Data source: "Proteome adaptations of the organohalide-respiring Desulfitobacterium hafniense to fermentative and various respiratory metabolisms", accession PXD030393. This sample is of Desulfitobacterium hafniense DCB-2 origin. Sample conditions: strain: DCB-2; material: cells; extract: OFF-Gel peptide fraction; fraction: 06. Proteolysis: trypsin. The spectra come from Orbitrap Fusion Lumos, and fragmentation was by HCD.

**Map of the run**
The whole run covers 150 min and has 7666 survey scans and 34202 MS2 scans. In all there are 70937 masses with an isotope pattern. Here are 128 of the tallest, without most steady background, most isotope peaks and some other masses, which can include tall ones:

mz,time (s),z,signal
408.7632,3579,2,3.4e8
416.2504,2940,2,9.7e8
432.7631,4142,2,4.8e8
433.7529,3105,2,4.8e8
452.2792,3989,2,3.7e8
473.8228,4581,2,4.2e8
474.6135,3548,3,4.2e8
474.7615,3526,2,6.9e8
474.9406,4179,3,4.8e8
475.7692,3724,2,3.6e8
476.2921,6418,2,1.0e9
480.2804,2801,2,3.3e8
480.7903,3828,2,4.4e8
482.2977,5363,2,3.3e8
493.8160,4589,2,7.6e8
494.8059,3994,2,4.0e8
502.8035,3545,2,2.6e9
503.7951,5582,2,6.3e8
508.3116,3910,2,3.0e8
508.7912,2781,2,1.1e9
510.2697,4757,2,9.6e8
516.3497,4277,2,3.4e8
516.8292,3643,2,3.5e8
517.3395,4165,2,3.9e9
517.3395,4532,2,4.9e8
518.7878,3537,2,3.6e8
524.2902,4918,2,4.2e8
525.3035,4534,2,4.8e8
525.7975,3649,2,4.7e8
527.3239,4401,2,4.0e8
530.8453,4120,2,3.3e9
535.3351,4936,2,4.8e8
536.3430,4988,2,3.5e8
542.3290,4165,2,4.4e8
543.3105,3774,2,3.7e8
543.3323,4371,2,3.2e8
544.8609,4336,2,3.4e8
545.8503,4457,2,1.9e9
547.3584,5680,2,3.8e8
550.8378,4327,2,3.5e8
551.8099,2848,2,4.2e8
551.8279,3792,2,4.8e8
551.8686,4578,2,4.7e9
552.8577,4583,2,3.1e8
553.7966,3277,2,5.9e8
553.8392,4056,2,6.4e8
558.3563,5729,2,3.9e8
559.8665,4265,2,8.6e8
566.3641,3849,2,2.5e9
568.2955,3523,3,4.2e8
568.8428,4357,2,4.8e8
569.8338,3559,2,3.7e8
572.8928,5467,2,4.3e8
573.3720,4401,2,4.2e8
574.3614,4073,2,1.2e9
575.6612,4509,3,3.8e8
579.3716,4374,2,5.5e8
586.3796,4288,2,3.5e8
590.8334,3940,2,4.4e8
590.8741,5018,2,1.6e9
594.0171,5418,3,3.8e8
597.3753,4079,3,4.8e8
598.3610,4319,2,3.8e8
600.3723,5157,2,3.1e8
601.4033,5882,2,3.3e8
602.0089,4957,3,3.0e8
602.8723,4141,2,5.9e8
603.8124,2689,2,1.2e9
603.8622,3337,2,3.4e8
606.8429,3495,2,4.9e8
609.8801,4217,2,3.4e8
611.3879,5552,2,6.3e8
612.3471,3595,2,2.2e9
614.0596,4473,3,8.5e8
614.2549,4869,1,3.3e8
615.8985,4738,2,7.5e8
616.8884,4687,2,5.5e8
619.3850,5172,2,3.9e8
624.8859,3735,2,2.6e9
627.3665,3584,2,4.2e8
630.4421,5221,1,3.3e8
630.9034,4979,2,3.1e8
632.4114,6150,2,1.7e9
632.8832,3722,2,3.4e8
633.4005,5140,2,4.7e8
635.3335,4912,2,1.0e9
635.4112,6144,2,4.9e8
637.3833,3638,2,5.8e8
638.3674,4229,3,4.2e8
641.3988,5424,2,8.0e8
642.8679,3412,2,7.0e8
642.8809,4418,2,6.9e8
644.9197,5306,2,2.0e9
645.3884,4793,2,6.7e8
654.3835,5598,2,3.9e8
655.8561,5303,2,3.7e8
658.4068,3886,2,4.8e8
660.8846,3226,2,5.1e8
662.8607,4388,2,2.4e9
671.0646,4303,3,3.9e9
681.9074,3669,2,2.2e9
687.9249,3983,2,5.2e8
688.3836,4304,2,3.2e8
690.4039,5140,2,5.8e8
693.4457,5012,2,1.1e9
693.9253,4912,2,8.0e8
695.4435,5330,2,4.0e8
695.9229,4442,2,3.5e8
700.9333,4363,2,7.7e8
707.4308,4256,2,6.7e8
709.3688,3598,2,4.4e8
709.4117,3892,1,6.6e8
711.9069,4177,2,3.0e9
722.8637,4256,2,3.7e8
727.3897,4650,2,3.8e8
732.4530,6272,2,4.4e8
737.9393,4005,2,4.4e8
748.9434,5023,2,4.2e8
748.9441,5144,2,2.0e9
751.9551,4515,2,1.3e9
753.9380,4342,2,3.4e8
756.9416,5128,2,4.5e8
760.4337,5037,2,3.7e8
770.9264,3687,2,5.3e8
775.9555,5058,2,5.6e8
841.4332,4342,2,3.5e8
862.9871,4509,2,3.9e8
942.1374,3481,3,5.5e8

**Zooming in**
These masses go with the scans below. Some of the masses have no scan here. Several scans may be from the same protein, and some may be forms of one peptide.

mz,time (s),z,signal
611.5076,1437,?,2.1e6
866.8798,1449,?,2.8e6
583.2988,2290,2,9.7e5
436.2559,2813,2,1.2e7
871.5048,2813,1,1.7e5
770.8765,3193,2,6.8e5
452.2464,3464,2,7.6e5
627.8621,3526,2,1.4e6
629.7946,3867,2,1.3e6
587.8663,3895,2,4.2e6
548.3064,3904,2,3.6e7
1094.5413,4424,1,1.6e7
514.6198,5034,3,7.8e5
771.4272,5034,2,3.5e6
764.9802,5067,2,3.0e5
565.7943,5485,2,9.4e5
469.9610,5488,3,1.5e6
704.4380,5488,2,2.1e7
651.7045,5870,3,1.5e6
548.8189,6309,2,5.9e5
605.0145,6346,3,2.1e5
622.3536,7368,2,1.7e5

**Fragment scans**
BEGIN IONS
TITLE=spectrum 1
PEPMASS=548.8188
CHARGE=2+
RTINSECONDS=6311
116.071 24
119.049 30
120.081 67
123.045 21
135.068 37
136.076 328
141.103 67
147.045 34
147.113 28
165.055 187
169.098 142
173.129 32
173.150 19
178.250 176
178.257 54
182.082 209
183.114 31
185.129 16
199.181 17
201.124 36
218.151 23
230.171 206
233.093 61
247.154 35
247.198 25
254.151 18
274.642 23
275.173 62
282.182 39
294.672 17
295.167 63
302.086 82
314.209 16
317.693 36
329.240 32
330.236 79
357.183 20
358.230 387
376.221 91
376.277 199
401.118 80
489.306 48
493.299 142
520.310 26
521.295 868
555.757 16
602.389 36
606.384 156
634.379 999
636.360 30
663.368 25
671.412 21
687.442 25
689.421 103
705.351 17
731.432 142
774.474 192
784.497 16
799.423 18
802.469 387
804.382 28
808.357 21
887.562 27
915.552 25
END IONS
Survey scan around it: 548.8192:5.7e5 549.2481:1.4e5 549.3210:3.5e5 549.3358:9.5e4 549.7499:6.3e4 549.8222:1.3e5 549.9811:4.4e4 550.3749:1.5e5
Candidate: [+229.1629]-QYLPALY
Confidence: very strong
Ions assigned: 182.082 (y1) | 295.167 (y2) | 358.230 (b1) | 521.295 (b2) | 634.379 (b3) | 731.432 (b4) | 802.469 (b5) | 915.552 (b6) | 330.236 (a1) | 493.299 (a2) | 606.384 (a3) | 774.474 (a5) | 887.562 (a6) | 141.103 (internal PA-CO) | 169.098 (internal PA) | 185.129 (internal AL) | 282.182 (internal LPA) | 136.076 (immonium Y) | 230.171 (tag ion)

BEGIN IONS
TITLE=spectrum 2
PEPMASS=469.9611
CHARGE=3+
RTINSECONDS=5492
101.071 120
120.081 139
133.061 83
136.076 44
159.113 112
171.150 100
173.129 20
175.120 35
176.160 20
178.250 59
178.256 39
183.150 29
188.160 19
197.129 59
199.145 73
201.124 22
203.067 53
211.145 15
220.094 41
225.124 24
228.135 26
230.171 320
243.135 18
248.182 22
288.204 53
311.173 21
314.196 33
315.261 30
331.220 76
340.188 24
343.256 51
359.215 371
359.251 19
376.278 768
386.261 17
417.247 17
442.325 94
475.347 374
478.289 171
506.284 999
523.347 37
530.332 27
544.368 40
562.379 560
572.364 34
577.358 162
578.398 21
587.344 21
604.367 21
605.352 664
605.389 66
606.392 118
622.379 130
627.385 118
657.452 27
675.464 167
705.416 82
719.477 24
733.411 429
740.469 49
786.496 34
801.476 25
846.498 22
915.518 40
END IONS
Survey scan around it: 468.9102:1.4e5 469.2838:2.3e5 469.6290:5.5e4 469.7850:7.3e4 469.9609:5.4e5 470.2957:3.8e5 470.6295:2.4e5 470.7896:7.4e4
Candidate: [+229.1629]-EFVQLSVK[+229.1629]
Confidence: very strong
Ions assigned: 376.278 (y1) | 475.347 (y2) | 562.379 (y3) | 675.464 (y4) | 359.215 (b1) | 506.284 (b2) | 605.352 (b3) | 733.411 (b4) | 846.498 (b5) | 359.251 (y1-NH3) | 544.368 (y3-H2O) | 657.452 (y4-H2O) | 786.496 (y5-NH3) | 587.344 (b3-H2O) | 915.518 (b6-H2O) | 331.220 (a1) | 478.289 (a2) | 577.358 (a3) | 705.416 (a4) | 173.129 (internal LS-CO) | 201.124 (internal LS) | 228.135 (internal VQ) | 101.071 (immonium Q) | 120.081 (immonium F) | 230.171 (tag ion)

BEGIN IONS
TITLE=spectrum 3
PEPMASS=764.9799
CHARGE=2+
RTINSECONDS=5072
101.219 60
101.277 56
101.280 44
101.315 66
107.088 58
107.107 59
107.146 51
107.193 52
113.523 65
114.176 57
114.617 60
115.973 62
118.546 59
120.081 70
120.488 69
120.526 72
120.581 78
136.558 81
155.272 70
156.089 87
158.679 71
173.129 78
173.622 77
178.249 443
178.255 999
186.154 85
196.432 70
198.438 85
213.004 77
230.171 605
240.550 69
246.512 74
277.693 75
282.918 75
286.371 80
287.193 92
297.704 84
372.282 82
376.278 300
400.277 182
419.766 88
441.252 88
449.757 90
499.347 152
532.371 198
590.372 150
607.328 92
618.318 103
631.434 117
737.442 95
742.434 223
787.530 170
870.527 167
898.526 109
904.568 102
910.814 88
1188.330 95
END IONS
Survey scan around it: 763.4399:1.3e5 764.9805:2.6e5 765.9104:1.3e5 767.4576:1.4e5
Candidate: [+229.1629]-GLVQDGVVGVK[+229.1629]
Confidence: strong
Ions assigned: 376.278 (y1) | 532.371 (y3) | 631.434 (y4) | 787.530 (y6) | 287.193 (b1) | 400.277 (b2) | 499.347 (b3) | 742.434 (b5) | 898.526 (b7) | 372.282 (a2) | 870.527 (a7) | 230.171 (tag ion)

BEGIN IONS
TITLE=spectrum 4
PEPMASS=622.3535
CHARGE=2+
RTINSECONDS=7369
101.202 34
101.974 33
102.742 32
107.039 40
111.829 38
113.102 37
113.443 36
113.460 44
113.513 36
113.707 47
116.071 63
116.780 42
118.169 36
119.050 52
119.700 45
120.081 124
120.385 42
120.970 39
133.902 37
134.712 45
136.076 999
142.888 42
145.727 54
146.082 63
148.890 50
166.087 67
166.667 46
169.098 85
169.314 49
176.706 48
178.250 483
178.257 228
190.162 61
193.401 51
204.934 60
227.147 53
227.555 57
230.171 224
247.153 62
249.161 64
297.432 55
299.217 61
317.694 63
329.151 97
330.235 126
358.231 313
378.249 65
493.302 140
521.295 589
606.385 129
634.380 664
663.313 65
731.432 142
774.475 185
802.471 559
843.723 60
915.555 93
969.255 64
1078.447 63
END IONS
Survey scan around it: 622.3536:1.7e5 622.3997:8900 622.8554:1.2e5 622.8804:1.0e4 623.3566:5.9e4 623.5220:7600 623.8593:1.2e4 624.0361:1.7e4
Relative to scan 1, the neutral mass is about 147.07 Da heavier. The peaks in common include that scan's b1, b2, b3, b4, b5 and b6. Moved by the same mass: that scan's y1 to 329.151 (y2 here).
Candidate: [+229.1629]-QYLPALYF
Confidence: very strong
Ions assigned: 166.087 (y1) | 329.151 (y2) | 358.231 (b1) | 521.295 (b2) | 634.380 (b3) | 731.432 (b4) | 802.471 (b5) | 915.555 (b6) | 330.235 (a1) | 493.302 (a2) | 606.385 (a3) | 774.475 (a5) | 169.098 (internal PA) | 120.081 (immonium F) | 136.076 (immonium Y) | 230.171 (tag ion)

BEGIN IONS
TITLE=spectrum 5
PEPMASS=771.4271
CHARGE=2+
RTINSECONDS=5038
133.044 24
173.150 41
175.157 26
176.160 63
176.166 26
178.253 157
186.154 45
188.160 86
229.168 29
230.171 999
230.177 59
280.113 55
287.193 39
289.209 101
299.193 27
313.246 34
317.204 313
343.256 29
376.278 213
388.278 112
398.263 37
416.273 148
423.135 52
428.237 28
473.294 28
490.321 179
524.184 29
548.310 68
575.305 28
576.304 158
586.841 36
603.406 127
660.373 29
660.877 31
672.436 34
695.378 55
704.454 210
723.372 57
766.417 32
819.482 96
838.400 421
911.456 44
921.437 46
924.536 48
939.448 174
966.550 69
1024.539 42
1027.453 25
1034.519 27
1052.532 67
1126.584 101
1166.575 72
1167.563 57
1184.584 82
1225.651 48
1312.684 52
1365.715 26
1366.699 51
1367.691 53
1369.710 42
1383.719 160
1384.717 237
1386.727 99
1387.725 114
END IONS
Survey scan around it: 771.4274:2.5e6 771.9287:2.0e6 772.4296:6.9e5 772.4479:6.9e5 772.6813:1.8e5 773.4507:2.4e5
Candidate: [+229.1629]-SVC[+57.0215]FDTLNK[+229.1629]
Confidence: very strong
Ions assigned: 376.278 (y1) | 490.321 (y2) | 603.406 (y3) | 704.454 (y4) | 819.482 (y5) | 966.550 (y6) | 1126.584 (y7) | 1225.651 (y8) | 317.204 (b1) | 416.273 (b2) | 576.304 (b3) | 723.372 (b4) | 838.400 (b5) | 939.448 (b6) | 1052.532 (b7) | 1166.575 (b8) | 473.294 (y2-NH3) | 398.263 (b2-H2O) | 921.437 (b6-H2O) | 1034.519 (b7-H2O) | 289.209 (a1) | 388.278 (a2) | 548.310 (a3) | 695.378 (a4) | 911.456 (a6) | 1024.539 (a7) | 423.135 (internal C[+57.0215]FD) | 524.184 (internal C[+57.0215]FDT) | 133.044 (immonium C(cam)) | 230.171 (tag ion)

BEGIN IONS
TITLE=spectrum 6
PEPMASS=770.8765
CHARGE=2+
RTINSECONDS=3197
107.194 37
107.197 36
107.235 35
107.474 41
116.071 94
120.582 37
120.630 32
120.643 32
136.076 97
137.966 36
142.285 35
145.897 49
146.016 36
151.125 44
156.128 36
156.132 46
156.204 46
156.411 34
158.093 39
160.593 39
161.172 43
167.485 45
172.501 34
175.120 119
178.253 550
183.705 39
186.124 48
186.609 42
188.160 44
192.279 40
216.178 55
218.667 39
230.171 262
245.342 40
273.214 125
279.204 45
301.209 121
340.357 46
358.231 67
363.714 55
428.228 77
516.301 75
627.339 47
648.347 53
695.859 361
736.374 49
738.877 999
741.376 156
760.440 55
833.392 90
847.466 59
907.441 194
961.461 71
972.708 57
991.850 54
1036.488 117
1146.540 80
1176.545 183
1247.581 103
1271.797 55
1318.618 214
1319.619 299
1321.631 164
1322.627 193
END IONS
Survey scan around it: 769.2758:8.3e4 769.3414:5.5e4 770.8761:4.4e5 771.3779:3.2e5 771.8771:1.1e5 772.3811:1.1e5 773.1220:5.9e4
Candidate: [+229.1629]-AGM[+15.9949]EGNYGANVGR
Confidence: very strong
Ions assigned: 175.120 (y1) | 736.374 (y7) | 907.441 (y9) | 1036.488 (y10) | 301.209 (b1) | 358.231 (b2) | 158.093 (y1-NH3) | 428.228 (y4-NH3) | 833.392 (y8-NH3) | 1176.545 (y12-CH4SO) | 741.376 (b6-CH4SO) | 961.461 (b8-CH4SO) | 1146.540 (b10-CH4SO) | 273.214 (a1) | 738.877 (precursor-CH4SO++) | 136.076 (immonium Y) | 230.171 (tag ion)

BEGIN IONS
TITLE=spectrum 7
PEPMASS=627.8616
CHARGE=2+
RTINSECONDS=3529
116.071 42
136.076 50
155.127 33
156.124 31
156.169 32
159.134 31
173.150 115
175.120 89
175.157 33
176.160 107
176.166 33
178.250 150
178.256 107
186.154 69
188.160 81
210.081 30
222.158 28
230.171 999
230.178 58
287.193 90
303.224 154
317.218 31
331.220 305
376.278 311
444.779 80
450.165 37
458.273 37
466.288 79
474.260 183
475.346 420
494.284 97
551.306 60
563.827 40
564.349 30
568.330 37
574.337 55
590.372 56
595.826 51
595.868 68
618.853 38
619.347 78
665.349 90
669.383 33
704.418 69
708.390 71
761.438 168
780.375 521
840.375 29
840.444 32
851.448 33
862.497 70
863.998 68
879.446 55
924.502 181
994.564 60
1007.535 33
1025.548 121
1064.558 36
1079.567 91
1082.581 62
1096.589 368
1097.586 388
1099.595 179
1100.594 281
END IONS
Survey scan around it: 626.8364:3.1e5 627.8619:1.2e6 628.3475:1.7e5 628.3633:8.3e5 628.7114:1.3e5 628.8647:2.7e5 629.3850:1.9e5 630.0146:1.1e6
Candidate: [+229.1629]-TYGNDVK[+229.1629]
Confidence: very strong
Ions assigned: 376.278 (y1) | 475.346 (y2) | 590.372 (y3) | 704.418 (y4) | 761.438 (y5) | 924.502 (y6) | 331.220 (b1) | 494.284 (b2) | 551.306 (b3) | 665.349 (b4) | 780.375 (b5) | 879.446 (b6) | 303.224 (a1) | 466.288 (a2) | 851.448 (a6) | 618.853 (precursor-H2O++) | 619.347 (precursor-NH3++) | 450.165 (internal YGND) | 136.076 (immonium Y) | 230.171 (tag ion)

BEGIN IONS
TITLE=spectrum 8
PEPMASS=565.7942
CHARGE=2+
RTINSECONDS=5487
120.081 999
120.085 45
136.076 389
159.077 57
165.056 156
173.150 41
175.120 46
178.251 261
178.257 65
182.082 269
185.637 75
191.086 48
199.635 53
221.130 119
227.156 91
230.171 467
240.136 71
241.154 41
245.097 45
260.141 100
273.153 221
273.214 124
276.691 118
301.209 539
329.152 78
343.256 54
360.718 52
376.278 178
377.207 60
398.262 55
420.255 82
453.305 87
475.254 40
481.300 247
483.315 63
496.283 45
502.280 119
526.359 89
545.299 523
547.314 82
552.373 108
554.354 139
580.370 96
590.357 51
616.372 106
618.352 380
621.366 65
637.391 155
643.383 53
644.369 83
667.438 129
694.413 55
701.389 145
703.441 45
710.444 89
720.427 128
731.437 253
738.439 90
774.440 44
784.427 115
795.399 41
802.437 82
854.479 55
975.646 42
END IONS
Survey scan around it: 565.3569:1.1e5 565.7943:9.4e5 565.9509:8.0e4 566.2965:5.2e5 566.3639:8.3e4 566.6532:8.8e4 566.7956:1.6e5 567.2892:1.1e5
Candidate: [+229.1629]-APM[+15.9949]VGTFY
Confidence: very strong
Ions assigned: 182.082 (y1) | 329.152 (y2) | 301.209 (b1) | 398.262 (b2) | 545.299 (b3) | 644.369 (b4) | 701.389 (b5) | 802.437 (b6) | 481.300 (b3-CH4SO) | 580.370 (b4-CH4SO) | 637.391 (b5-CH4SO) | 738.439 (b6-CH4SO) | 784.427 (b6-H2O) | 273.214 (a1) | 616.372 (a4) | 774.440 (a6) | 120.081 (immonium F) | 136.076 (immonium Y) | 230.171 (tag ion)

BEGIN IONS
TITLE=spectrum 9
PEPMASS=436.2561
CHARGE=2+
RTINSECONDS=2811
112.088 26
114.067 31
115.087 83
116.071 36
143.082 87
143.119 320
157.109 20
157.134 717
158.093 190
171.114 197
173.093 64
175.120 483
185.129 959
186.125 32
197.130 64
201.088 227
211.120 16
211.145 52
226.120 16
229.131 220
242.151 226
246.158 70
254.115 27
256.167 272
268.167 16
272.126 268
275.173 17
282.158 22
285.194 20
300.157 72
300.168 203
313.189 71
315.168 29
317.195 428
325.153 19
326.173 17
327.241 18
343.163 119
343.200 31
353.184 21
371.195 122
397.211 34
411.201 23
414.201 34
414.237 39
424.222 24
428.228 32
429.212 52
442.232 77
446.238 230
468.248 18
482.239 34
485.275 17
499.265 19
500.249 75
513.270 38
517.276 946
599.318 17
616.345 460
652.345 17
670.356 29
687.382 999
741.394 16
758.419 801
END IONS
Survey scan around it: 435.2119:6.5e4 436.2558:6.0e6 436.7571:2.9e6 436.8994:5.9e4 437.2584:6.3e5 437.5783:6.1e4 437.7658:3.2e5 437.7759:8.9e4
Candidate: IAAVAEAAR
Confidence: very strong
Ions assigned: 175.120 (y1) | 246.158 (y2) | 317.195 (y3) | 446.238 (y4) | 517.276 (y5) | 616.345 (y6) | 687.382 (y7) | 758.419 (y8) | 185.129 (b2) | 256.167 (b3) | 157.109 (y1-H2O) | 158.093 (y1-NH3) | 229.131 (y2-NH3) | 300.168 (y3-NH3) | 428.228 (y4-H2O) | 429.212 (y4-NH3) | 499.265 (y5-H2O) | 500.249 (y5-NH3) | 599.318 (y6-NH3) | 670.356 (y7-NH3) | 741.394 (y8-NH3) | 157.134 (a2) | 115.087 (internal AA-CO) | 143.082 (internal AA) | 143.119 (internal AV-CO) | 171.114 (internal AV) | 173.093 (internal AE-CO) | 201.088 (internal AE) | 242.151 (internal AAV) | 254.115 (internal AEA-H2O) | 272.126 (internal AEA) | 300.157 (internal VAE) | 313.189 (internal AAVA) | 343.163 (internal AEAA) | 371.195 (internal AVAE) | 112.088 (immonium R-NH3)

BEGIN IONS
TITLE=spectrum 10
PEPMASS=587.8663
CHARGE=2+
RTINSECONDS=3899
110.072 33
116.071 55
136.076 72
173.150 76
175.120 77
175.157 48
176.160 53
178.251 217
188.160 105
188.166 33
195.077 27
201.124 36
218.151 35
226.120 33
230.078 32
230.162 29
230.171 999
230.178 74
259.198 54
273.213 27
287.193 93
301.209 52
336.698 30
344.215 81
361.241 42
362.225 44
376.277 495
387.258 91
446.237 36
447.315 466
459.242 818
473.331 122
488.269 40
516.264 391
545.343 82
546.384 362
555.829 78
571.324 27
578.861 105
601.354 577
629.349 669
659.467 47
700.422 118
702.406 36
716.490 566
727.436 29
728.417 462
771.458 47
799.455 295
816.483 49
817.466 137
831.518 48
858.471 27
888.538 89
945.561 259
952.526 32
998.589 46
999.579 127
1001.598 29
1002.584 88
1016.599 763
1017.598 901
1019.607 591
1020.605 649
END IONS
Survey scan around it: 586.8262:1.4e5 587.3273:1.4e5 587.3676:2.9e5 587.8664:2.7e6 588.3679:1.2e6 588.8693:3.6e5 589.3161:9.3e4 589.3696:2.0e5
Candidate: [+229.1629]-GGDGIVAK[+229.1629]
Confidence: very strong
Ions assigned: 376.277 (y1) | 447.315 (y2) | 546.384 (y3) | 659.467 (y4) | 716.490 (y5) | 831.518 (y6) | 888.538 (y7) | 287.193 (b1) | 344.215 (b2) | 459.242 (b3) | 516.264 (b4) | 629.349 (b5) | 728.417 (b6) | 799.455 (b7) | 259.198 (a1) | 488.269 (a4) | 601.354 (a5) | 700.422 (a6) | 771.458 (a7) | 578.861 (precursor-H2O++) | 230.078 (internal GDG) | 230.171 (tag ion)

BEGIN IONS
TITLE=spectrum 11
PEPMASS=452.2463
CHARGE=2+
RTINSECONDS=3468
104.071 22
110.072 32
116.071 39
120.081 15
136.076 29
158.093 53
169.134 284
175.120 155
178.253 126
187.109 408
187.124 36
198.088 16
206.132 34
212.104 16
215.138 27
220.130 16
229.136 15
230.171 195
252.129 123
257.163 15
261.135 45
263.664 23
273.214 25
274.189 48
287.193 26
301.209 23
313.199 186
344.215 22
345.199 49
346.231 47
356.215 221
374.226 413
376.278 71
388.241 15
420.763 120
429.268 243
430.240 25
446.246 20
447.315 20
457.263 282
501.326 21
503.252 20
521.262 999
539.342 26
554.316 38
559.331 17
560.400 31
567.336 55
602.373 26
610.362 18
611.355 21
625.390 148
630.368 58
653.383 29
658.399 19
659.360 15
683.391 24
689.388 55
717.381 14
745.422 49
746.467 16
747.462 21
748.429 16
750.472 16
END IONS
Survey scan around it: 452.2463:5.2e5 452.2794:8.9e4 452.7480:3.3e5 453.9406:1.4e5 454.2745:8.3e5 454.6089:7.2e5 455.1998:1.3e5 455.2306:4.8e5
Candidate: [+229.1629]-GSM[+15.9949]PVPA
Confidence: strong
Ions assigned: 187.109 (y2) | 287.193 (b1) | 374.226 (b2) | 521.262 (b3) | 717.381 (b5) | 356.215 (b2-H2O) | 457.263 (b3-CH4SO) | 503.252 (b3-H2O) | 554.316 (b4-CH4SO) | 653.383 (b5-CH4SO) | 346.231 (a2) | 689.388 (a5) | 230.171 (tag ion)

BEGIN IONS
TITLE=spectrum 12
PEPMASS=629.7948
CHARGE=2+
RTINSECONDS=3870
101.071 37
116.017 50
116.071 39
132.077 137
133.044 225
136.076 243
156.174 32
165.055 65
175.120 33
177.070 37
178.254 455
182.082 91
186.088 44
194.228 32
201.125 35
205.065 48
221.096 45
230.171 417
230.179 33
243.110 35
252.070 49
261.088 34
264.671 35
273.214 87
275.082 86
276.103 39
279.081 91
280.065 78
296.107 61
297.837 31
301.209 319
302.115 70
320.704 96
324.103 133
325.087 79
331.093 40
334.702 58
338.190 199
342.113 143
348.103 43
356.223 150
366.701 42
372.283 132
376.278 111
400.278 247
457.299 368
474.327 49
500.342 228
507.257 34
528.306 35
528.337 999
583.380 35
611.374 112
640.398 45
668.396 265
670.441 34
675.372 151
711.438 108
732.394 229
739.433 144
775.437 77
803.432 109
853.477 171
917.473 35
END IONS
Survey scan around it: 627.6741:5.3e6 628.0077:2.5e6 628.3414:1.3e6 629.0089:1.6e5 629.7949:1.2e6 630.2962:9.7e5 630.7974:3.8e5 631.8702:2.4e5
Candidate: [+229.1629]-AVGAM[+15.9949]GANC[+57.0215]Y
Confidence: very strong
Ions assigned: 182.082 (y1) | 342.113 (y2) | 301.209 (b1) | 400.278 (b2) | 457.299 (b3) | 528.337 (b4) | 675.372 (b5) | 732.394 (b6) | 803.432 (b7) | 917.473 (b8) | 324.103 (y2-H2O) | 611.374 (b5-CH4SO) | 668.396 (b6-CH4SO) | 739.433 (b7-CH4SO) | 853.477 (b8-CH4SO) | 273.214 (a1) | 372.283 (a2) | 500.342 (a4) | 775.437 (a7) | 177.070 (internal M[+15.9949]G-CO) | 186.088 (internal AN) | 205.065 (internal M[+15.9949]G) | 243.110 (internal GAN) | 275.082 (internal NC[+57.0215]) | 276.103 (internal GAM[+15.9949]) | 133.044 (immonium C(cam)) | 136.076 (immonium Y) | 230.171 (tag ion)

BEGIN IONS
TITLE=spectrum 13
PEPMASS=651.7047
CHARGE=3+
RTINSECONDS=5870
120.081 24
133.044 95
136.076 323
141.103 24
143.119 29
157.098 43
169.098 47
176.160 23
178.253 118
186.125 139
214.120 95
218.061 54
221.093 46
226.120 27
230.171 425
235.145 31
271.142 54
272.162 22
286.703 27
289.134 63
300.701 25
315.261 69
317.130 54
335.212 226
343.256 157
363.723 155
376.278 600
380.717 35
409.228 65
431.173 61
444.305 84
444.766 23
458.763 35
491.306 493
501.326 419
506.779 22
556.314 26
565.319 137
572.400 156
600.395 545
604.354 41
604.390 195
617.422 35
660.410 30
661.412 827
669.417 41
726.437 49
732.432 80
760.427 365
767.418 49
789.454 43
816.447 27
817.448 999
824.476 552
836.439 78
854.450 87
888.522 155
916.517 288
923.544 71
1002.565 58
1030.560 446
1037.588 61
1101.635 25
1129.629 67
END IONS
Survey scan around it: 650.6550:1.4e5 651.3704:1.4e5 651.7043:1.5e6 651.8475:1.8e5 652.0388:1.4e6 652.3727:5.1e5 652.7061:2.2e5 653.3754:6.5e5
Candidate: [+229.1629]-ITGVC[+57.0215]GVNVYGLDK[+229.1629]
Confidence: very strong
Ions assigned: 376.278 (y1) | 491.306 (y2) | 604.390 (y3) | 661.412 (y4) | 824.476 (y5) | 923.544 (y6) | 1037.588 (y7) | 343.256 (b1) | 444.305 (b2) | 501.326 (b3) | 600.395 (b4) | 760.427 (b5) | 817.448 (b6) | 916.517 (b7) | 1030.560 (b8) | 1129.629 (b9) | 315.261 (a1) | 572.400 (a4) | 732.432 (a5) | 789.454 (a6) | 888.522 (a7) | 1002.565 (a8) | 1101.635 (a9) | 157.098 (internal GV) | 186.125 (internal VN-CO) | 214.120 (internal VN) | 218.061 (internal C[+57.0215]G) | 221.093 (internal YG) | 271.142 (internal GVN) | 317.130 (internal GVC[+57.0215]) | 431.173 (internal C[+57.0215]GVN) | 133.044 (immonium C(cam)) | 136.076 (immonium Y) | 230.171 (tag ion)

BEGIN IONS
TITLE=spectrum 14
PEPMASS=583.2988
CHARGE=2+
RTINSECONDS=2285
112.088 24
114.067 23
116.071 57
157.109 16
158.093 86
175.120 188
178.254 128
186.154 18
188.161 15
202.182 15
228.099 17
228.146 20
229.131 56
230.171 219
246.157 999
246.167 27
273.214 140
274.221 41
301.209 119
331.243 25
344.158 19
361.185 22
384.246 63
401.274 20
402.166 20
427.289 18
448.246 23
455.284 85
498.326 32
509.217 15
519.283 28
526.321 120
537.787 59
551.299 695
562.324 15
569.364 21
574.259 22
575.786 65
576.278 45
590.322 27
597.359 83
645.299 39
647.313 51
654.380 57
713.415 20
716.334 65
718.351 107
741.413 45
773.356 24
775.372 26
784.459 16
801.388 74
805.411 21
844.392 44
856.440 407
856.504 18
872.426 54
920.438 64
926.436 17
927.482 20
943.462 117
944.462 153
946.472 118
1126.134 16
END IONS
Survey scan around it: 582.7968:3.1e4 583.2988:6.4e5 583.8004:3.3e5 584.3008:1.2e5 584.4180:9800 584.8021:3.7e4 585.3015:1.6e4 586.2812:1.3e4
Candidate: [+229.1629]-AM[+15.9949]AAAGSDAR
Confidence: very strong
Ions assigned: 175.120 (y1) | 246.157 (y2) | 361.185 (y3) | 576.278 (y6) | 647.313 (y7) | 718.351 (y8) | 301.209 (b1) | 448.246 (b2) | 519.283 (b3) | 590.322 (b4) | 805.411 (b7) | 920.438 (b8) | 157.109 (y1-H2O) | 158.093 (y1-NH3) | 228.146 (y2-H2O) | 229.131 (y2-NH3) | 344.158 (y3-NH3) | 801.388 (y9-CH4SO) | 384.246 (b2-CH4SO) | 455.284 (b3-CH4SO) | 526.321 (b4-CH4SO) | 597.359 (b5-CH4SO) | 654.380 (b6-CH4SO) | 741.413 (b7-CH4SO) | 856.440 (b8-CH4SO) | 927.482 (b9-CH4SO) | 273.214 (a1) | 562.324 (a4) | 551.299 (precursor-CH4SO++) | 112.088 (immonium R-NH3) | 230.171 (tag ion)

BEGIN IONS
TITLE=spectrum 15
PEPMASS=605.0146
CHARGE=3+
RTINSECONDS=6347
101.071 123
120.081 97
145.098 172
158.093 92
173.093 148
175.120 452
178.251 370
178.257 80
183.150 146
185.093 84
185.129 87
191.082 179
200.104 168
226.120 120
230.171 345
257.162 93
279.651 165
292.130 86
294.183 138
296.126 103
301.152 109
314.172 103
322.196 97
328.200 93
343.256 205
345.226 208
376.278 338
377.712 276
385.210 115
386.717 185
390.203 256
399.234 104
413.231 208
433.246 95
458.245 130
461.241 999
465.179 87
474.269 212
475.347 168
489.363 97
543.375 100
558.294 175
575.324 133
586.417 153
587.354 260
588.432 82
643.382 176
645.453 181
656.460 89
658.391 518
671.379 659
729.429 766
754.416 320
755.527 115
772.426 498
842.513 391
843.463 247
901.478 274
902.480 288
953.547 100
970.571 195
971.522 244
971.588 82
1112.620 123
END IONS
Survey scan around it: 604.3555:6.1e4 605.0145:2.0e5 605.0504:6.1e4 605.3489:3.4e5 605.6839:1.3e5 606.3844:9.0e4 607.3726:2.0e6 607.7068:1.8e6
Candidate: [+229.1629]-C[+57.0215]APITAQLAALEAVR
Confidence: very strong
Ions assigned: 175.120 (y1) | 345.226 (y3) | 474.269 (y4) | 587.354 (y5) | 294.183 (y5++) | 658.391 (y6) | 729.429 (y7) | 842.513 (y8) | 970.571 (y9) | 390.203 (b1) | 461.241 (b2) | 558.294 (b3) | 671.379 (b4) | 772.426 (b5) | 843.463 (b6) | 971.522 (b7) | 158.093 (y1-NH3) | 257.162 (y2-NH3) | 328.200 (y3-NH3) | 953.547 (y9-NH3) | 754.416 (b5-H2O) | 433.246 (a2) | 643.382 (a4) | 145.098 (internal TA-CO) | 173.093 (internal TA) | 185.129 (internal LA) | 200.104 (internal AQ) | 301.152 (internal TAQ) | 314.172 (internal ALE) | 385.210 (internal AALE) | 101.071 (immonium Q) | 230.171 (tag ion)

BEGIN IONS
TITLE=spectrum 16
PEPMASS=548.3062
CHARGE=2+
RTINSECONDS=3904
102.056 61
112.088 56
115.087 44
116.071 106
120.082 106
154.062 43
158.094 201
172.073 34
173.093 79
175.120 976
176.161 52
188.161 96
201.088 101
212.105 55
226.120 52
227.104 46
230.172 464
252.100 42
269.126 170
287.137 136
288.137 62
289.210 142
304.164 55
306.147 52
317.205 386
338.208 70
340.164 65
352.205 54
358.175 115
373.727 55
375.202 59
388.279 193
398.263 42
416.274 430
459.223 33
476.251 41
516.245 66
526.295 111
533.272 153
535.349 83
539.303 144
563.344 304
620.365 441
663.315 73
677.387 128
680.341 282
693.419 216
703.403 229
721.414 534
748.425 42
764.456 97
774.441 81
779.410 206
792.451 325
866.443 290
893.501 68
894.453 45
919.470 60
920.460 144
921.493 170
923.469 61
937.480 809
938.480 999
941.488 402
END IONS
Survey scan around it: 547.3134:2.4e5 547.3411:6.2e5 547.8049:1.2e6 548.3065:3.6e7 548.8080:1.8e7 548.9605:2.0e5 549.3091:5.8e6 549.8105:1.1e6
Candidate: [+229.1629]-SVFGTAER
Confidence: very strong
Ions assigned: 175.120 (y1) | 304.164 (y2) | 375.202 (y3) | 476.251 (y4) | 533.272 (y5) | 680.341 (y6) | 779.410 (y7) | 317.205 (b1) | 416.274 (b2) | 563.344 (b3) | 620.365 (b4) | 721.414 (b5) | 792.451 (b6) | 921.493 (b7) | 158.094 (y1-NH3) | 287.137 (y2-NH3) | 358.175 (y3-NH3) | 459.223 (y4-NH3) | 516.245 (y5-NH3) | 663.315 (y6-NH3) | 398.263 (b2-H2O) | 703.403 (b5-H2O) | 774.441 (b6-H2O) | 289.210 (a1) | 388.279 (a2) | 535.349 (a3) | 693.419 (a5) | 764.456 (a6) | 893.501 (a7) | 539.303 (precursor-H2O++) | 173.093 (internal TA) | 201.088 (internal AE) | 288.137 (internal FGT-H2O) | 306.147 (internal FGT) | 102.056 (immonium E) | 112.088 (immonium R-NH3) | 120.082 (immonium F) | 230.172 (tag ion)

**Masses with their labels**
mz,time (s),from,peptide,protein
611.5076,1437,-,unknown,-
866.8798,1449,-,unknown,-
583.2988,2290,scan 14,[+229.1629]-AM[+15.9949]AAAGSDAR,DSY1109
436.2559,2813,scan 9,IAAVAEAAR,rplR
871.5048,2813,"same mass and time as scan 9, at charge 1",IAAVAEAAR,rplR
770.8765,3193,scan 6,[+229.1629]-AGM[+15.9949]EGNYGANVGR,DSY1109
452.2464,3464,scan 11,[+229.1629]-GSM[+15.9949]PVPA,"Acetyl-CoA carboxylase, biotin carboxyl carrier protein (B8FQ65)"
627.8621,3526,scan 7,[+229.1629]-TYGNDVK[+229.1629],DSY1109
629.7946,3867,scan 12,[+229.1629]-AVGAM[+15.9949]GANC[+57.0215]Y,Beta-lactamase domain protein (B8FQT7)
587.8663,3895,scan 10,[+229.1629]-GGDGIVAK[+229.1629],DSY1109
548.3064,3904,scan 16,[+229.1629]-SVFGTAER,rplR
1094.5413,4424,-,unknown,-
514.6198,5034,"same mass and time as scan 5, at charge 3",[+229.1629]-SVC[+57.0215]FDTLNK[+229.1629],DEAD/DEAH box helicase domain protein (B8G035)
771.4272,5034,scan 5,[+229.1629]-SVC[+57.0215]FDTLNK[+229.1629],DEAD/DEAH box helicase domain protein (B8G035)
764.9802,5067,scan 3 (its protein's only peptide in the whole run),[+229.1629]-GLVQDGVVGVK[+229.1629],Peptidoglycan-binding domain 1 protein (B8FYN4) (rests on one peptide)
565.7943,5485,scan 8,[+229.1629]-APM[+15.9949]VGTFY,"Acetyl-CoA carboxylase, biotin carboxyl carrier protein (B8FQ65)"
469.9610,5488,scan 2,[+229.1629]-EFVQLSVK[+229.1629],"Acetyl-CoA carboxylase, biotin carboxyl carrier protein (B8FQ65)"
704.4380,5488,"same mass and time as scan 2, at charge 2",[+229.1629]-EFVQLSVK[+229.1629],"Acetyl-CoA carboxylase, biotin carboxyl carrier protein (B8FQ65)"
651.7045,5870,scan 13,[+229.1629]-ITGVC[+57.0215]GVNVYGLDK[+229.1629],Radical SAM domain protein (B8FTU4)
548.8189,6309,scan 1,[+229.1629]-QYLPALY,DEAD/DEAH box helicase domain protein (B8G035)
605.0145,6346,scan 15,[+229.1629]-C[+57.0215]APITAQLAALEAVR,Aminotransferase (B8FTJ7)
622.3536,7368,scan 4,[+229.1629]-QYLPALYF,DEAD/DEAH box helicase domain protein (B8G035)

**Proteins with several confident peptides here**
- Scans 1, 4 and 5: 3 peptides of DEAD/DEAH box helicase domain protein (Dhaf_3073, B8G035). These scans cover residues 252-259 and 360-368 of its 762 residues.
- Scans 2, 8 and 11: 3 peptides of Acetyl-CoA carboxylase, biotin carboxyl carrier protein (Dhaf_3508, B8FQ65). These scans cover residues 100-107, 497-503 and 550-557 of its 621 residues.
- Scans 6, 7, 10 and 14: 4 peptides of UPF0597 protein DSY1109 (DSY1109, Q24YJ4). These scans cover residues 215-227, 232-238, 243-252 and 389-396 of its 430 residues.
- Scans 9 and 16: 2 peptides of Large ribosomal subunit protein uL18 (rplR, B8G1Y2). These scans cover residues 21-28 and 108-116 of its 122 residues.